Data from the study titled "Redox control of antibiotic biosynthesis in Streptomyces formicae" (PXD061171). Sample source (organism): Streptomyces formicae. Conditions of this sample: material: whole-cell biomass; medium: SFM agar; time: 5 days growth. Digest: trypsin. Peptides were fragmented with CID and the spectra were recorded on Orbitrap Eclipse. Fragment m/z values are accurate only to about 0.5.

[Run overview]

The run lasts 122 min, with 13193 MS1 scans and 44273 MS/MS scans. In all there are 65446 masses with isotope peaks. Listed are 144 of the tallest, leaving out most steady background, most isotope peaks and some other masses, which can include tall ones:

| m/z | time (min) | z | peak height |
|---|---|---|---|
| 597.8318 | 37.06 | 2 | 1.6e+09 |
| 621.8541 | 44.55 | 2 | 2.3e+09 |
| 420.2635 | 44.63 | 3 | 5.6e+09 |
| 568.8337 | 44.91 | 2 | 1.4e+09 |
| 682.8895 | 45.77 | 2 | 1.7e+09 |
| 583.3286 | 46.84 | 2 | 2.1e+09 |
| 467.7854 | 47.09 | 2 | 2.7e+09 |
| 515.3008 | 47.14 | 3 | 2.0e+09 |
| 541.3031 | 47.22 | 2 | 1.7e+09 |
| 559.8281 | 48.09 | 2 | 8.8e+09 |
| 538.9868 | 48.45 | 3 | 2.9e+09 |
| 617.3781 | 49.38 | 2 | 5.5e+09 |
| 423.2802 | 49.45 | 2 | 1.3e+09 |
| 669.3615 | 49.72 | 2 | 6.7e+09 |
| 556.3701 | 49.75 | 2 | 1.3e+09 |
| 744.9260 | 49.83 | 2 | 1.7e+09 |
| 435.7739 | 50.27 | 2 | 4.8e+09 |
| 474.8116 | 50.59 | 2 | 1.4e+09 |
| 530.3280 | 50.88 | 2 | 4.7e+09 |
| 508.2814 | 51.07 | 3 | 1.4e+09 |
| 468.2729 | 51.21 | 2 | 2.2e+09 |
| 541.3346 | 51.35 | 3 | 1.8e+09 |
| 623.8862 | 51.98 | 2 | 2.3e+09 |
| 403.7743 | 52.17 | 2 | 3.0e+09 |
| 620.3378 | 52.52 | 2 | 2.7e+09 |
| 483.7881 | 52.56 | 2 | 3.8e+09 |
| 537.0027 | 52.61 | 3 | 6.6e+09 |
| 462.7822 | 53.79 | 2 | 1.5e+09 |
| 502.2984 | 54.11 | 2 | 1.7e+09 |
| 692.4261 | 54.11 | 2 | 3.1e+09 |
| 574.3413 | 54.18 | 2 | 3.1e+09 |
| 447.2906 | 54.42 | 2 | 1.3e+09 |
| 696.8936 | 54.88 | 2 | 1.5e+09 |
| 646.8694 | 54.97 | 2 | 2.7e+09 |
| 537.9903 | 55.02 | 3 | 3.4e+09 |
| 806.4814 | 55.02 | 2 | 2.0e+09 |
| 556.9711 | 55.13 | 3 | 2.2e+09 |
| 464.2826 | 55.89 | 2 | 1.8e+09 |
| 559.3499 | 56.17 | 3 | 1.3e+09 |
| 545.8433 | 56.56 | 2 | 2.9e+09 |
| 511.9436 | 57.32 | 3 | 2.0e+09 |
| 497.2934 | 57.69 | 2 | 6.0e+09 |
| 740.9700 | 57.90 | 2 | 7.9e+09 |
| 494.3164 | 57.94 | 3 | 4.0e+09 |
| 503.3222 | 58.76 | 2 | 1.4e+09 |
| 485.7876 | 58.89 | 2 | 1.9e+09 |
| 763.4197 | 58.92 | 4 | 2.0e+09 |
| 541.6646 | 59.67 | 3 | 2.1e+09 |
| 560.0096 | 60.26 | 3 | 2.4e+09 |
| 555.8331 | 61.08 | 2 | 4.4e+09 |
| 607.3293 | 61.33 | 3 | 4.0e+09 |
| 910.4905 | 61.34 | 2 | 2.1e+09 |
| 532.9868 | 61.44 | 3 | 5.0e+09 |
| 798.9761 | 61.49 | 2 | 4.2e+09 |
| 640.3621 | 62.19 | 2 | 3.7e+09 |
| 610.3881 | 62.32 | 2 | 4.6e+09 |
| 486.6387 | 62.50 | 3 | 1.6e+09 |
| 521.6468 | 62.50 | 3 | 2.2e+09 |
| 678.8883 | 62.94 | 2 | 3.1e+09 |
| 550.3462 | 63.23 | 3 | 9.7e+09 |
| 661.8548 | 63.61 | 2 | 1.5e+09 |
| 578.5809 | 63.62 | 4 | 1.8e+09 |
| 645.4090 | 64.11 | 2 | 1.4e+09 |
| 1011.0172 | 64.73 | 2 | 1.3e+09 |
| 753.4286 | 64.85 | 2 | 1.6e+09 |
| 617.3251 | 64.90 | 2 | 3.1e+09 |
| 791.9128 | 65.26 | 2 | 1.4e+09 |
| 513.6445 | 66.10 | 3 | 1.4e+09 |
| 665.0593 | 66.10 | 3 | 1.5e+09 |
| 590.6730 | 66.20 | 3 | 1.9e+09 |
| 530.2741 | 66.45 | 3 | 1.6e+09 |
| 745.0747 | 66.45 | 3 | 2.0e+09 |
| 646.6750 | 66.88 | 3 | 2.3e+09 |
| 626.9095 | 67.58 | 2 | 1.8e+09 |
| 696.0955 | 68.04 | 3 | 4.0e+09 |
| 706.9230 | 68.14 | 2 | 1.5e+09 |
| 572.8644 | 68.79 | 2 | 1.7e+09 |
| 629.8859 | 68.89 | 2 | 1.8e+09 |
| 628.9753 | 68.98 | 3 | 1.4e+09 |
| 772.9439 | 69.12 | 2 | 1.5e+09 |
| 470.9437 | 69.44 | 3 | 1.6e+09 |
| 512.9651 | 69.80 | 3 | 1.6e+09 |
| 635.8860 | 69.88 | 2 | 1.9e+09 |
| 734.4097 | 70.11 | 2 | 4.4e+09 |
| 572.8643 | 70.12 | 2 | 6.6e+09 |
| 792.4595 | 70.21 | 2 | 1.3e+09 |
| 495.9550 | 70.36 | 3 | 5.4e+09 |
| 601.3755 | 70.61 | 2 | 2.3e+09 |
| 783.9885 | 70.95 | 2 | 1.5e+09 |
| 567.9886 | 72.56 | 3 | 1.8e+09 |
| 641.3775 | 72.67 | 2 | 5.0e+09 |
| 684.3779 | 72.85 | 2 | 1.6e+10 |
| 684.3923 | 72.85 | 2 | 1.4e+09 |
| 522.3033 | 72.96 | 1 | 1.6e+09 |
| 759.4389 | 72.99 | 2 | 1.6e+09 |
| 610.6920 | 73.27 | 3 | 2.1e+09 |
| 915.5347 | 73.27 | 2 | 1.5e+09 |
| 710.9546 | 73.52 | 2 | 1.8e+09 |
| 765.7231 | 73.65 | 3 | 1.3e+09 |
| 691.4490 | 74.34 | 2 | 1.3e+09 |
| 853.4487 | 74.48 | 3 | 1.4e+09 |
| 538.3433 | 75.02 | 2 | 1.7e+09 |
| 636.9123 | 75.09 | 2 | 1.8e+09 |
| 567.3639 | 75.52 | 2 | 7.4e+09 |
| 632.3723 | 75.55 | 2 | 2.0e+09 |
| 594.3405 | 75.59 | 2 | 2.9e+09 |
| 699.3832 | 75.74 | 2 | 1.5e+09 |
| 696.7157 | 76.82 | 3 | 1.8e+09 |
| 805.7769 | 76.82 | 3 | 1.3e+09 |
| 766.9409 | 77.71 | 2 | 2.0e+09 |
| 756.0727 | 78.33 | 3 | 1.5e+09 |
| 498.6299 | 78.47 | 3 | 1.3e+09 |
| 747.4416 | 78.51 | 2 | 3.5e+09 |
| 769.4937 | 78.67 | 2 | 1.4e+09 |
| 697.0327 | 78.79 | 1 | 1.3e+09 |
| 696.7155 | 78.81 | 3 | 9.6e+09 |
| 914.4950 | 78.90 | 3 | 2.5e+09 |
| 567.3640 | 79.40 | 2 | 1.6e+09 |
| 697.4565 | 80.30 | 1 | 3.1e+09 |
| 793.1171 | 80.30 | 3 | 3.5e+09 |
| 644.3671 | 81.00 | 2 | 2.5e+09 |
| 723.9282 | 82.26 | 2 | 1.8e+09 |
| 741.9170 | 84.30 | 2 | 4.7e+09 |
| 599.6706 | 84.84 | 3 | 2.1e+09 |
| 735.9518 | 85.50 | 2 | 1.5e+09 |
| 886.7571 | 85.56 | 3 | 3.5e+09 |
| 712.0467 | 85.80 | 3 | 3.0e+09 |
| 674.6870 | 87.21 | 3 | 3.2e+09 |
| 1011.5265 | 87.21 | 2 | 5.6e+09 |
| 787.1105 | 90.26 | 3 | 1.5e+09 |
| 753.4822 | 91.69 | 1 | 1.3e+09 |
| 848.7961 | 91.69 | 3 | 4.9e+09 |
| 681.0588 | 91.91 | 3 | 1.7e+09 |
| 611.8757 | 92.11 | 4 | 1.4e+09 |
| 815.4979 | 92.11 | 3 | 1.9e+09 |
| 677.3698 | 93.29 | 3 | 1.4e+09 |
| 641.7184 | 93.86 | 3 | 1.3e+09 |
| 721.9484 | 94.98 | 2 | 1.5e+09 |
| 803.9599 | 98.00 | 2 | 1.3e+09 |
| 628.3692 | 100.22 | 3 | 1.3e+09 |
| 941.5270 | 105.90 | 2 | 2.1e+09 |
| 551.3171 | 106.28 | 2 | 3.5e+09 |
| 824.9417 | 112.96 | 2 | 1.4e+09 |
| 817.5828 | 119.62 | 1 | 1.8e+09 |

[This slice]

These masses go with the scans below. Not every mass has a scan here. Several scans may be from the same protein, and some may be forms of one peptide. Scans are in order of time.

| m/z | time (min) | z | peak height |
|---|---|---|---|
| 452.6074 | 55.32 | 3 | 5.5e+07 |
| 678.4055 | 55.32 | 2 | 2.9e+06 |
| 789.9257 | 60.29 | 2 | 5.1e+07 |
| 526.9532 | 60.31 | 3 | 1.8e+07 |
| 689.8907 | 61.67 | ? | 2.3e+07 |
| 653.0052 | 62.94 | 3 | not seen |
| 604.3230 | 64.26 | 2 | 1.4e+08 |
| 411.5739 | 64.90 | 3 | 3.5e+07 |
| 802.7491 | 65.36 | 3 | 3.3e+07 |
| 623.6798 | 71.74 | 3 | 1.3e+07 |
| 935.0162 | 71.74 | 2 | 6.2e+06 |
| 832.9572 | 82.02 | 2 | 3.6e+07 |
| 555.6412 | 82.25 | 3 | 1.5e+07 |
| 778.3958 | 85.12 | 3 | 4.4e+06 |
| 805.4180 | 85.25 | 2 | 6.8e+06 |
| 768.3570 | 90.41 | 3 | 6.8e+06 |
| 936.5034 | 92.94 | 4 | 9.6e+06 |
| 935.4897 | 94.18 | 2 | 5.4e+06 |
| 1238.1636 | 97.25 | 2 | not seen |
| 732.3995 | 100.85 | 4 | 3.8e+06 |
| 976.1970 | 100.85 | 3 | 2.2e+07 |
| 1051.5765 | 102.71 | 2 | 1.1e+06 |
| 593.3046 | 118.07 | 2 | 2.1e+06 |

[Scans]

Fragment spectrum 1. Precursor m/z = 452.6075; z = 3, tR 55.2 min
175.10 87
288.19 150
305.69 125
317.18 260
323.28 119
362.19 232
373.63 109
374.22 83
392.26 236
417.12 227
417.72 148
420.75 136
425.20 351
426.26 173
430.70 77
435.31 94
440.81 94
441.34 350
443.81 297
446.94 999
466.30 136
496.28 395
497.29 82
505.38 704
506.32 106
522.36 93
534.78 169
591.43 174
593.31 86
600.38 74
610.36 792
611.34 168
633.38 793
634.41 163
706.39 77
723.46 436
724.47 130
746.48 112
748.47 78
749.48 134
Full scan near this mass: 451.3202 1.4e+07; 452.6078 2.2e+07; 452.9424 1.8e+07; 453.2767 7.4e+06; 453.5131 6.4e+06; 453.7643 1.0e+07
Best candidate: (+304.21)-SIQLNAHIR, probability 99%
Peak annotations: 446.94 precursor-18(3+) | 633.38 b(3) | 610.36 y(5) | 505.38 b(2) | 723.46 y(6) | 496.28 y(4) | 425.20 y(3) | 392.26 b(1) | 362.19 y(6)(2+) | 591.43 b(8)(2+) | 534.78 b(7)(2+) | 611.34 y(5) isotope | 634.41 b(3) isotope | 288.19 y(2) | 466.30 b(6)(2+) | 724.47 y(6) isotope | 305.69 y(5)(2+) | 746.48 b(4) | 506.32 b(2) isotope | 175.10 y(1) | 593.31 y(5)-17 | 374.22 b(4)(2+) | 497.29 y(4) isotope | 706.39 y(6)-17 | 430.70 b(5)(2+)

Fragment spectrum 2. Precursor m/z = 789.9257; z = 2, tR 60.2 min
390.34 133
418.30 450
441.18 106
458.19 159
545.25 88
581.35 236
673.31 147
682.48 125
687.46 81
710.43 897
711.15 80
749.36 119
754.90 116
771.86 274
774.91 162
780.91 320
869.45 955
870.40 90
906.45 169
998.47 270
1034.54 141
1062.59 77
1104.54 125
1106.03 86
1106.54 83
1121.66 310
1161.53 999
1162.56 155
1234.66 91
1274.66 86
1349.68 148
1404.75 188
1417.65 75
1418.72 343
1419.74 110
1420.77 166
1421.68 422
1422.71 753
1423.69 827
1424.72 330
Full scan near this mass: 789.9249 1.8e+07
Best candidate: (+304.21)-LYEPVGASPGER, probability 99%
Peak annotations: 1161.53 y(11) | 869.45 y(9) | 710.43 b(3) | 418.30 b(1) | 780.91 precursor-18(2+) | 1121.66 b(8) | 998.47 y(10) | 581.35 b(2) | 1404.75 b(11) | 906.45 b(5) | 458.19 y(4) | 1162.56 y(11) isotope | 673.31 y(7) | 1034.54 b(7) | 390.34 a(1) | 682.48 a(3) | 441.18 y(4)-17 | 870.40 y(9) isotope | 545.25 y(5)

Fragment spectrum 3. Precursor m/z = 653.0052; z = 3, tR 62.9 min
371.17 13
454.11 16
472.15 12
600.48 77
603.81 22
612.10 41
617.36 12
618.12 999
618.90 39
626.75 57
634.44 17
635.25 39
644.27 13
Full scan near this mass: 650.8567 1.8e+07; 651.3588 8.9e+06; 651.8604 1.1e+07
Best candidate: none found

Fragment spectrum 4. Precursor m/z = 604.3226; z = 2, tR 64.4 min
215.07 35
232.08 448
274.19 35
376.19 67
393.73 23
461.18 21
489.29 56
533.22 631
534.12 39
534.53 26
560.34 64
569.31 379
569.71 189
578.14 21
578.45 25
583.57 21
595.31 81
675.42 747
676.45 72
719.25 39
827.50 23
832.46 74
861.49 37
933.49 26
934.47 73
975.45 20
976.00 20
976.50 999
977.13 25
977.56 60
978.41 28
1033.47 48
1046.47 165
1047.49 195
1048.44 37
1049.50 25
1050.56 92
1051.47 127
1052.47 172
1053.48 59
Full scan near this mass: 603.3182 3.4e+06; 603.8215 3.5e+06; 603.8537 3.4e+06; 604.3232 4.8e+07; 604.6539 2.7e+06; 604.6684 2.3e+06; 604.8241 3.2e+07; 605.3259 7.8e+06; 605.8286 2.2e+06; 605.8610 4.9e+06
Best candidate: (+304.21)-ALADWDGR, probability 99%
Peak annotations: 976.50 b(6) | 675.42 b(4) | 533.22 y(4) | 232.08 y(2) | 595.31 precursor-18(2+) | 832.46 y(7) | 676.45 b(4) isotope | 376.19 b(1) | 560.34 b(3) | 489.29 b(2) | 1033.47 b(7) | 534.12 y(4) isotope | 719.25 y(6) | 861.49 b(5) | 215.07 y(2)-17

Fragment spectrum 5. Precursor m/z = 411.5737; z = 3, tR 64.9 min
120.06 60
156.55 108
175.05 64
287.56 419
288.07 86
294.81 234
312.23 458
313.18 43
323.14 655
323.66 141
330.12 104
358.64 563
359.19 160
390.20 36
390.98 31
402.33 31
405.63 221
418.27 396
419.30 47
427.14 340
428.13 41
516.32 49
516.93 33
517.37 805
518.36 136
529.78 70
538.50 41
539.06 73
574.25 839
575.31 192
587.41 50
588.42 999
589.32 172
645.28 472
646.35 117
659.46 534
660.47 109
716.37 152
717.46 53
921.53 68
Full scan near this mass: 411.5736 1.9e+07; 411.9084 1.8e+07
Best candidate: (+304.21)-LVAAFDHR, probability 99%
Peak annotations: 588.42 b(3) | 574.25 y(4) | 517.37 b(2) | 323.14 y(5)(2+) | 358.64 y(6)(2+) | 659.46 b(4) | 645.28 y(5) | 312.23 y(2) | 287.56 y(4)(2+) | 418.27 b(1) | 427.14 y(3) | 294.81 b(3)(2+) | 405.63 precursor-18(3+) | 575.31 y(4) isotope | 589.32 b(3) isotope | 716.37 y(6) | 518.36 b(2) isotope | 646.35 y(5) isotope | 660.47 b(4) isotope | 156.55 y(2)(2+) | 330.12 b(4)(2+) | 529.78 b(7)(2+) | 921.53 b(6) | 175.05 y(1) | 120.06 immonium F | 717.46 y(6) isotope | 419.30 b(1) isotope | 428.13 y(3) isotope

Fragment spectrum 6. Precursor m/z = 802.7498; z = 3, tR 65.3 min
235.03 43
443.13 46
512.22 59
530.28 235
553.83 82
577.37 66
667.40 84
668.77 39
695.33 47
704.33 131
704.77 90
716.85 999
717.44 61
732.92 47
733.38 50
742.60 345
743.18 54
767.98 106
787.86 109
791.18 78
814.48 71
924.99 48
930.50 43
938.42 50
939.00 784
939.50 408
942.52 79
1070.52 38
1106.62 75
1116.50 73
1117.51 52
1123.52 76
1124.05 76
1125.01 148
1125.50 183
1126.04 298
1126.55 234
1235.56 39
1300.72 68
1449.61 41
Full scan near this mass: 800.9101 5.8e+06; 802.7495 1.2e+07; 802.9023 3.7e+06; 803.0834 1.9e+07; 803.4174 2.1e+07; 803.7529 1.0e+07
Best candidate: (+304.21)-TNFFQQTESGK(+304.21)PHNY, probability 99%
Peak annotations: 939.00 b(11)(2+) | 742.60 b(14)(3+) | 530.28 y(4) | 704.33 b(13)(3+) | 787.86 y(11)-18(2+) | 667.40 b(3) | 553.83 y(7)(2+) | 942.52 b(5) | 1106.62 y(7) | 814.48 b(4) | 1300.72 b(8) | 577.37 b(7)-18(2+) | 512.22 y(4)-18 | 732.92 y(10)(2+) | 1235.56 y(8) | 668.77 y(9)(2+) | 1070.52 b(6)

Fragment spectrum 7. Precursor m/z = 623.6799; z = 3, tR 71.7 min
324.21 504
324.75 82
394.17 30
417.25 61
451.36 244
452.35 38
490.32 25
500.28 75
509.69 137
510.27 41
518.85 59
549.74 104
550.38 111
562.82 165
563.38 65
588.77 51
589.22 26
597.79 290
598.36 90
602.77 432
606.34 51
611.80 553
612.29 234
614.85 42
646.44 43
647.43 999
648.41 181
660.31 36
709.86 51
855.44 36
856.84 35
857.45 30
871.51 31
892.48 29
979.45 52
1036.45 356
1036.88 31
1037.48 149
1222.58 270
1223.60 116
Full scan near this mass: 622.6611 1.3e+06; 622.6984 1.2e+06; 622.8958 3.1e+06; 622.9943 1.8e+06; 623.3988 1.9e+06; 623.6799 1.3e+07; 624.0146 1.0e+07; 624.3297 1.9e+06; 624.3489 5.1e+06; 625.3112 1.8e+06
Best candidate: (+304.21)-EISEESGWPVK(+304.21), probability 99%
Peak annotations: 647.43 y(3) | 611.80 b(8)(2+) | 324.21 y(3)(2+) | 602.77 b(8)-18(2+) | 1036.45 b(7) | 1222.58 b(8) | 451.36 y(1) | 648.41 y(3) isotope | 509.69 b(7)-18(2+) | 1223.60 b(8) isotope | 550.38 y(2) | 417.25 y(4)(2+) | 518.85 b(7)(2+) | 979.45 b(6) | 606.34 a(3) | 452.35 y(1) isotope | 660.31 b(9)(2+) | 892.48 b(5) | 490.32 b(6)(2+)

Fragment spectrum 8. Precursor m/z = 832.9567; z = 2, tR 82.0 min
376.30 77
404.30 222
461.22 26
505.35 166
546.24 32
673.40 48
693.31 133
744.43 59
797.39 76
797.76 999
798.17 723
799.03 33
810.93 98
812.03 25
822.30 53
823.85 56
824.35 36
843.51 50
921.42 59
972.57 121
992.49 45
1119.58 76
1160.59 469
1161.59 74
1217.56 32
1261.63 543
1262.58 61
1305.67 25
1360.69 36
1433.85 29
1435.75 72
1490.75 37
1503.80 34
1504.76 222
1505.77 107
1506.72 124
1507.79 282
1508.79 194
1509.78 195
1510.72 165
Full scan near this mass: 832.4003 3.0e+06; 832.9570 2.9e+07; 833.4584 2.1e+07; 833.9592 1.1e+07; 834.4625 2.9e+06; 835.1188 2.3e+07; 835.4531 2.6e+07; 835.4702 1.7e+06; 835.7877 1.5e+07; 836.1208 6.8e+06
Best candidate: (+304.21)-VTPAAVEFWQGR, probability 99%
Peak annotations: 1261.63 y(11) | 1160.59 y(10) | 404.30 b(1) | 505.35 b(2) | 693.31 y(5) | 972.57 b(7) | 376.30 a(1) | 1119.58 b(8) | 1161.59 y(10) isotope | 1262.58 y(11) isotope | 744.43 b(5) | 921.42 y(7) | 822.30 y(6) | 843.51 b(6) | 673.40 b(4) | 992.49 y(8) | 1490.75 b(11) | 546.24 y(4) | 1433.85 b(10) | 461.22 y(7)(2+) | 1305.67 b(9)

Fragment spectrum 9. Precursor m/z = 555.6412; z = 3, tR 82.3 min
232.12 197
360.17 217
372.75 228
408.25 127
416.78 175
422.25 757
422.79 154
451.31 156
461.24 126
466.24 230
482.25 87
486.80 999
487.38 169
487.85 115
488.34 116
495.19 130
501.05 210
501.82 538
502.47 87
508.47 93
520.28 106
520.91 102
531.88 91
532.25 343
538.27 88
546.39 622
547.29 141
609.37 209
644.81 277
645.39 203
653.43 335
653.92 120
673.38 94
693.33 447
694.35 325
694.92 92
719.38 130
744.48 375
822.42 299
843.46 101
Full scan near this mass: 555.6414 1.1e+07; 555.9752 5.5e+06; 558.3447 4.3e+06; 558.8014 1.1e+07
Same neutral mass as scan 8, in a different charge state and at about the same time. Recurring here: scan 8's b(4), b(5), b(6), y(4), y(5), y(6) and y(7)(2+).
Best candidate: (+304.21)-VTPAAVEFWQGR, probability 99%
Peak annotations: 486.80 b(7)(2+) | 422.25 b(6)(2+) | 546.39 y(4) | 693.33 y(5) | 744.48 b(5) | 532.25 y(9)(2+) | 653.43 b(9)(2+) | 822.42 y(6) | 360.17 y(3) | 645.39 a(4) | 232.12 y(2) | 547.29 y(4) isotope | 461.24 y(7)(2+) | 843.46 b(6) | 673.38 b(4)

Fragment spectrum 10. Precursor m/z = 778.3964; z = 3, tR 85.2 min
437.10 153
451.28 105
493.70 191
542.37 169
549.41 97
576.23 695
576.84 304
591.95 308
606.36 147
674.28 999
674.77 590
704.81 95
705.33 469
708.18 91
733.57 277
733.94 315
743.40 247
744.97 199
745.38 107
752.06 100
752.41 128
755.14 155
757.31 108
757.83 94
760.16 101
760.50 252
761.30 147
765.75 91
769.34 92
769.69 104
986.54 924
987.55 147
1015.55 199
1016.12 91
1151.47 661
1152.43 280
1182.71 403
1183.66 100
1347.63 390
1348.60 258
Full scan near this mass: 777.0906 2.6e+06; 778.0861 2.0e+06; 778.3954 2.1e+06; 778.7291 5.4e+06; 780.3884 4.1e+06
Best candidate: (+304.21)-WDVAPLPVPDDQAETYGR, probability 60%
Peak annotations: 674.28 y(12)(2+) | 986.54 b(6) | 576.23 y(10)(2+) | 1151.47 y(10) | 705.33 b(3) | 1182.71 b(8) | 1347.63 y(12) | 591.95 b(8)(2+) | 1152.43 y(10) isotope | 1348.60 y(12) isotope | 542.37 b(7)(2+) | 606.36 b(2) | 987.55 b(6) isotope | 1183.66 b(8) isotope

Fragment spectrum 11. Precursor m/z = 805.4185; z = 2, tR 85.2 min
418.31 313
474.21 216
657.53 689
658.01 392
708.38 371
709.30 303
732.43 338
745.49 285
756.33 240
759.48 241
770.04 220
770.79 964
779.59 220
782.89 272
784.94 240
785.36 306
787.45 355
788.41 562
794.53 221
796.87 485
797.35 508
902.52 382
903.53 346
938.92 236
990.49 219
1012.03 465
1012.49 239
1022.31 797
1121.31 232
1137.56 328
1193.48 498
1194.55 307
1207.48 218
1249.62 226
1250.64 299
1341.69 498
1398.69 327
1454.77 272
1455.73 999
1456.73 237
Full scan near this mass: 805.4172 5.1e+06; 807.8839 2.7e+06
Best candidate: (+304.21)-IAALNDSFGFGGH, probability 99%
Peak annotations: 797.35 precursor-17(2+) | 796.87 precursor-18(2+) | 902.52 b(6) | 708.38 y(7) | 787.45 b(5) | 418.31 b(1) | 1454.77 b(12) | 759.48 a(5) | 1121.31 y(11) | 474.21 y(5)

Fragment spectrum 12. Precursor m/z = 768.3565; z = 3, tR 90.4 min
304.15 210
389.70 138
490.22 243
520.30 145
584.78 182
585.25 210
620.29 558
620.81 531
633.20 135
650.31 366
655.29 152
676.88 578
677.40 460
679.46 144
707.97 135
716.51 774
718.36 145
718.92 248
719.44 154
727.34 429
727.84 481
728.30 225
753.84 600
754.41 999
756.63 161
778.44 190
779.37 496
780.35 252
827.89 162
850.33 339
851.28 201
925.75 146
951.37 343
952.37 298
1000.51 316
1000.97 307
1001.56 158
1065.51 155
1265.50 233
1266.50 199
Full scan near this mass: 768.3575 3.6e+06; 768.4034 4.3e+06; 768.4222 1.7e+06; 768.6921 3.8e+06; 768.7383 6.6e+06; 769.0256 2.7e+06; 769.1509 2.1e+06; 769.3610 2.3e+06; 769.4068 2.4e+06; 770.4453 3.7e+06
Best candidate: (+304.21)-SWADGFAEALTAEC(+57.02)GEER, probability 90%
Peak annotations: 753.84 b(12)-18(2+) | 676.88 b(10)(2+) | 620.29 b(9)(2+) | 779.37 y(6) | 727.84 b(11)(2+) | 650.31 y(5) | 951.37 y(8) | 850.33 y(7) | 1000.51 b(16)(2+) | 780.35 y(6) isotope | 490.22 y(4) | 304.15 y(2) | 851.28 y(7) isotope | 584.78 b(8)(2+) | 827.89 y(15)(2+) or b(13)(2+) | 520.30 b(7)(2+) | 718.36 b(11)-18(2+) | 633.20 y(5)-17 or y(11)(2+)

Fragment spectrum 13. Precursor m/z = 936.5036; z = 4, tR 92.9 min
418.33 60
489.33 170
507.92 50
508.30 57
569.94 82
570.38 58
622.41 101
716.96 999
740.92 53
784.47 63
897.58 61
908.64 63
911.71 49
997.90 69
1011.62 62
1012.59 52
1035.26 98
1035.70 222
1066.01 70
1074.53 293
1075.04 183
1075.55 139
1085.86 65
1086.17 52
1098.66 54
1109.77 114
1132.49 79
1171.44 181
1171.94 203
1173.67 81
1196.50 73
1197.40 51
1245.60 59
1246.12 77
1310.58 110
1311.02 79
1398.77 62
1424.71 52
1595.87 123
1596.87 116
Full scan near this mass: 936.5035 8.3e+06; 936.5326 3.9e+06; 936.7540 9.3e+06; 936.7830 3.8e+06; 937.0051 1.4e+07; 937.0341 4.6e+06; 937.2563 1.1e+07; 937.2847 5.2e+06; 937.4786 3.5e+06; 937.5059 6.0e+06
Best candidate: (+304.21)-IAPPTINIENLDPEVDADIIRDEARPLPEGR, probability 99%
Peak annotations: 716.96 y(19)(3+) | 1074.53 y(19)(2+) | 1171.44 b(29)(3+) | 489.33 b(2) | 1595.87 b(12) | 1596.87 b(12) isotope | 1310.58 y(23)(2+) | 1246.12 y(22)(2+) | 1085.86 y(29)(3+) | 784.47 b(5) | 1011.62 b(7) | 897.58 b(6) | 418.33 b(1) | 1424.71 b(23)(2+)

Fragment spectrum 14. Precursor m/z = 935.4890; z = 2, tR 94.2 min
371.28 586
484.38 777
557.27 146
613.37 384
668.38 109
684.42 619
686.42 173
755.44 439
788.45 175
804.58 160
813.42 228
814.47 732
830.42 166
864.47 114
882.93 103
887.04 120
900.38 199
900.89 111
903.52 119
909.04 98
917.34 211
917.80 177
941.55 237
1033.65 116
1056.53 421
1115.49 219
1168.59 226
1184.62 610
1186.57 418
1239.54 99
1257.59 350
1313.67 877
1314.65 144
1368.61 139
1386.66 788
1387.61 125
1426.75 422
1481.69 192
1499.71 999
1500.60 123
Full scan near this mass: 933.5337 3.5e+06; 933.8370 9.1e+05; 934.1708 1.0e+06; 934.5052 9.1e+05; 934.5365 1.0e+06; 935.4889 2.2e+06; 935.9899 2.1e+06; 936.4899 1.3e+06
Best candidate: SGVSLLEQDWAAELPVR, probability 99%
Peak annotations: 1499.71 b(14) | 1313.67 y(11) | 1386.66 b(13) | 484.38 y(4) | 814.47 b(8) | 684.42 y(6) | 1184.62 y(10) | 371.28 y(3) | 755.44 y(7) | 1426.75 y(12) | 1056.53 y(9) | 1186.57 b(11) | 613.37 y(5) | 1257.59 b(12) | 941.55 y(8) | 1168.59 b(11)-18 | 1115.49 b(10) | 1481.69 b(14)-18 | 686.42 b(7) | 557.27 b(6) | 1314.65 y(11) isotope | 1368.61 b(13)-18 | 1387.61 b(13) isotope | 1500.60 b(14) isotope | 668.38 b(7)-18 | 882.93 y(16)-18(2+) | 1239.54 b(12)-18

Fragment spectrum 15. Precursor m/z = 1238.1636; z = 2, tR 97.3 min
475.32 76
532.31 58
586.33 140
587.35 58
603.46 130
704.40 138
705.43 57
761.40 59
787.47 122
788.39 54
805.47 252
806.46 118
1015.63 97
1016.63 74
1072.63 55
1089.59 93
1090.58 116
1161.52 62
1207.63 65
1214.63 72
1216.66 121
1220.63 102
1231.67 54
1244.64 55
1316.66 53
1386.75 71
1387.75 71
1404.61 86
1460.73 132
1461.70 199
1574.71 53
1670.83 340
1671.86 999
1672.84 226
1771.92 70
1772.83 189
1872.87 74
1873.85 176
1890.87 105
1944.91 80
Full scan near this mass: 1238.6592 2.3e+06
Best candidate: (+304.21)-GIGATTPLGGDAASTWEGLLAGR, probability 99%
Peak annotations: 1670.83 y(17) | 805.47 b(6) | 586.33 y(6) | 704.40 b(5) | 1460.73 y(15) | 603.46 b(4) | 787.47 b(6)-18 | 1216.66 a(11) | 806.46 b(6) isotope | 1015.63 b(8) | 1089.59 y(10) | 475.32 b(2) | 1016.63 b(8) isotope | 1872.87 y(19) | 1214.63 y(12)-17 | 1386.75 b(13) | 1387.75 b(13) isotope | 1771.92 y(18) | 587.35 y(6) isotope | 532.31 b(3) | 705.43 b(5) isotope | 1072.63 b(9) | 1244.64 b(11) | 1231.67 y(12) | 1574.71 b(15)

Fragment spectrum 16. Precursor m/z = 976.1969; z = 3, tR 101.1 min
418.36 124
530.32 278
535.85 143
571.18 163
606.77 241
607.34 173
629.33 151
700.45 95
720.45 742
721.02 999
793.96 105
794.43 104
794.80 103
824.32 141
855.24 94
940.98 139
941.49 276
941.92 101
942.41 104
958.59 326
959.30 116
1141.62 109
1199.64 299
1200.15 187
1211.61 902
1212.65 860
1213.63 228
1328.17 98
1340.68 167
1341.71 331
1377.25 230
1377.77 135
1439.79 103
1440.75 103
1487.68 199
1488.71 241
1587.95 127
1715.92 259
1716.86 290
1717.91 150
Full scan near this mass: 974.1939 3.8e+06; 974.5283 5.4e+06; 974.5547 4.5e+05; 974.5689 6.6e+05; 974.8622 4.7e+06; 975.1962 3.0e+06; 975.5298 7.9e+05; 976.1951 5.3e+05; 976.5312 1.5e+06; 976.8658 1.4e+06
Best candidate: (+304.21)-LPLWQGAAAQVFEPGDELAVGQAVR, probability 90%
Peak annotations: 1211.61 y(12) | 720.45 b(11)(2+) | 1199.64 b(20)(2+) | 1716.86 b(13) isotope | 530.32 y(5) | 1715.92 b(13) | 606.77 y(12)(2+) or b(9)(2+) | 1487.68 y(14) | 1340.68 y(13) or b(10) | 629.33 y(6) | 535.85 b(7)(2+) | 418.36 b(1) | 1141.62 b(8) | 793.96 y(15)(2+) or b(12)(2+) | 1439.79 b(11) | 1440.75 b(11) isotope | 700.45 y(7)

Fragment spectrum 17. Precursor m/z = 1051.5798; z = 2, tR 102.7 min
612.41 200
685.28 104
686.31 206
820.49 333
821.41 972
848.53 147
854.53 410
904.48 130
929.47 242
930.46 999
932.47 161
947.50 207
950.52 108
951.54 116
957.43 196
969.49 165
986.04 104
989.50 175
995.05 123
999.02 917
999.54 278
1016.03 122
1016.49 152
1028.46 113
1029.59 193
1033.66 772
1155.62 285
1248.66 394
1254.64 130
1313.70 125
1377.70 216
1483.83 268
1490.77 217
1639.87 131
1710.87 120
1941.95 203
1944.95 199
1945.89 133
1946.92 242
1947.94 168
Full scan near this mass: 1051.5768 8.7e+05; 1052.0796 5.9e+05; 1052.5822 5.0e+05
Best candidate: (+304.21)-SAGVTQVWDELPNLLR, probability 99%
Peak annotations: 930.46 b(7)-17 | 854.53 y(7) | 1248.66 b(9) | 820.49 y(14)(2+) or a(6) | 1155.62 y(9) | 1483.83 y(12) | 929.47 b(7)-18 | 1490.77 b(11) | 1377.70 b(10) | 947.50 b(7) | 612.41 y(5) | 969.49 y(8) | 848.53 b(6) | 1639.87 y(14) | 1254.64 y(10) | 1710.87 y(15) | 951.54 y(8)-18

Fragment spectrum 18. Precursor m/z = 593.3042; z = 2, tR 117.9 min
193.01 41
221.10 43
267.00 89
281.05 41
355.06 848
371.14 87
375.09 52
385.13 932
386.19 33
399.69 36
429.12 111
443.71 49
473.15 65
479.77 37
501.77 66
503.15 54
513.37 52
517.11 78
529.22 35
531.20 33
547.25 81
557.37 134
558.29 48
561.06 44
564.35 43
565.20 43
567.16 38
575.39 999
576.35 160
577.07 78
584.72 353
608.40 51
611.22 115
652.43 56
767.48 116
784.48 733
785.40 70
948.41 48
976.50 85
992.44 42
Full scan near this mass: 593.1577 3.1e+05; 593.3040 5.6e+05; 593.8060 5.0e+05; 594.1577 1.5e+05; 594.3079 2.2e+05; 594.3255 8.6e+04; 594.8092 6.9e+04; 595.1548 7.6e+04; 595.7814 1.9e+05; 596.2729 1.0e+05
Best candidate: unidentified

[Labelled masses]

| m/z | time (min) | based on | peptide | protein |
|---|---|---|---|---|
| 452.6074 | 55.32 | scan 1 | (+304.21)-SIQLNAHIR | NAD-specific glutamate dehydrogenase, large form (A0A291Q8Z4) |
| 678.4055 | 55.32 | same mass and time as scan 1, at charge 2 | (+304.21)-SIQLNAHIR | NAD-specific glutamate dehydrogenase, large form (A0A291Q8Z4) |
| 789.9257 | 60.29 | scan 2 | (+304.21)-LYEPVGASPGER | NAD-specific glutamate dehydrogenase, large form (A0A291Q8Z4) |
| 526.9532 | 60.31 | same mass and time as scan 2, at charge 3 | (+304.21)-LYEPVGASPGER | NAD-specific glutamate dehydrogenase, large form (A0A291Q8Z4) |
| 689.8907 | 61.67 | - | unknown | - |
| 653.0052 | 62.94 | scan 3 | unknown | - |
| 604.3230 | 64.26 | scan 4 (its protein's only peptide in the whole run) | (+304.21)-ALADWDGR | Peptidase S45, penicillin amidase (A0A291Q1Q8) (rests on one peptide) |
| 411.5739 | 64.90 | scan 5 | (+304.21)-LVAAFDHR | NAD-specific glutamate dehydrogenase, large form (A0A291Q8Z4) |
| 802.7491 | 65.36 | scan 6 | (+304.21)-TNFFQQTESGK(+304.21)PHNY | NAD-specific glutamate dehydrogenase, large form (A0A291Q8Z4) |
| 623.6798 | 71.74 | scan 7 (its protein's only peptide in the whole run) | (+304.21)-EISEESGWPVK(+304.21) | NUDIX hydrolase (A0A291QL57) (rests on one peptide) |
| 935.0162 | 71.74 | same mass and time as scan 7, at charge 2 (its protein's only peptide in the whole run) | (+304.21)-EISEESGWPVK(+304.21) | NUDIX hydrolase (A0A291QL57) (rests on one peptide) |
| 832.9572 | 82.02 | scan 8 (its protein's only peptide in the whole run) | (+304.21)-VTPAAVEFWQGR | pdxH (rests on one peptide) |
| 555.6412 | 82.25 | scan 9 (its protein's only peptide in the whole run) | (+304.21)-VTPAAVEFWQGR | pdxH (rests on one peptide) |
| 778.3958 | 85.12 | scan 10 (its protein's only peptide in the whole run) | (+304.21)-WDVAPLPVPDDQAETYGR (uncertain) | Probable sugar-binding periplasmic protein (A0A291Q8E0), if the peptide is right (rests on one peptide) |
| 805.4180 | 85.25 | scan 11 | (+304.21)-IAALNDSFGFGGH | 3-oxoacyl-[acyl-carrier-protein] synthase 2 (A0A291Q7I7) |
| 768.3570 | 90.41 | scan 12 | (+304.21)-SWADGFAEALTAEC(+57.02)GEER | NAD-specific glutamate dehydrogenase, large form (A0A291Q8Z4) |
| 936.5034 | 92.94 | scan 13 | (+304.21)-IAPPTINIENLDPEVDADIIRDEARPLPEGR | 3-oxoacyl-[acyl-carrier-protein] synthase 2 (A0A291Q7I7) |
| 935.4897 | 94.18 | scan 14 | SGVSLLEQDWAAELPVR | 3-oxoacyl-[acyl-carrier-protein] synthase 2 (A0A291Q7I7) |
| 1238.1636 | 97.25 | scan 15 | (+304.21)-GIGATTPLGGDAASTWEGLLAGR | 3-oxoacyl-[acyl-carrier-protein] synthase 2 (A0A291Q7I7) |
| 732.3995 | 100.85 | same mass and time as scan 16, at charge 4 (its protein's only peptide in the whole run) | (+304.21)-LPLWQGAAAQVFEPGDELAVGQAVR | Xylulose kinase (A0A291Q752) (rests on one peptide) |
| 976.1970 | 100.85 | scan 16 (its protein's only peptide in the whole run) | (+304.21)-LPLWQGAAAQVFEPGDELAVGQAVR | Xylulose kinase (A0A291Q752) (rests on one peptide) |
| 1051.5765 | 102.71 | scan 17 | (+304.21)-SAGVTQVWDELPNLLR | NAD-specific glutamate dehydrogenase, large form (A0A291Q8Z4) |
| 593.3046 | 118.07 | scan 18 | unknown | - |

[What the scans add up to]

- Scans 1, 2, 5, 6, 12 and 17: 6 peptides of NAD-specific glutamate dehydrogenase, large form (KY5_3163c, A0A291Q8Z4). These scans cover residues 522-539, 585-596, 790-804, 1037-1044, 1093-1101 and 1466-1481 of its 1647 residues.
- Scans 11, 13, 14 and 15: 4 peptides of 3-oxoacyl-[acyl-carrier-protein] synthase 2 (KY5_2468, A0A291Q7I7). These scans cover residues 12-51 and 368-411 of its 420 residues.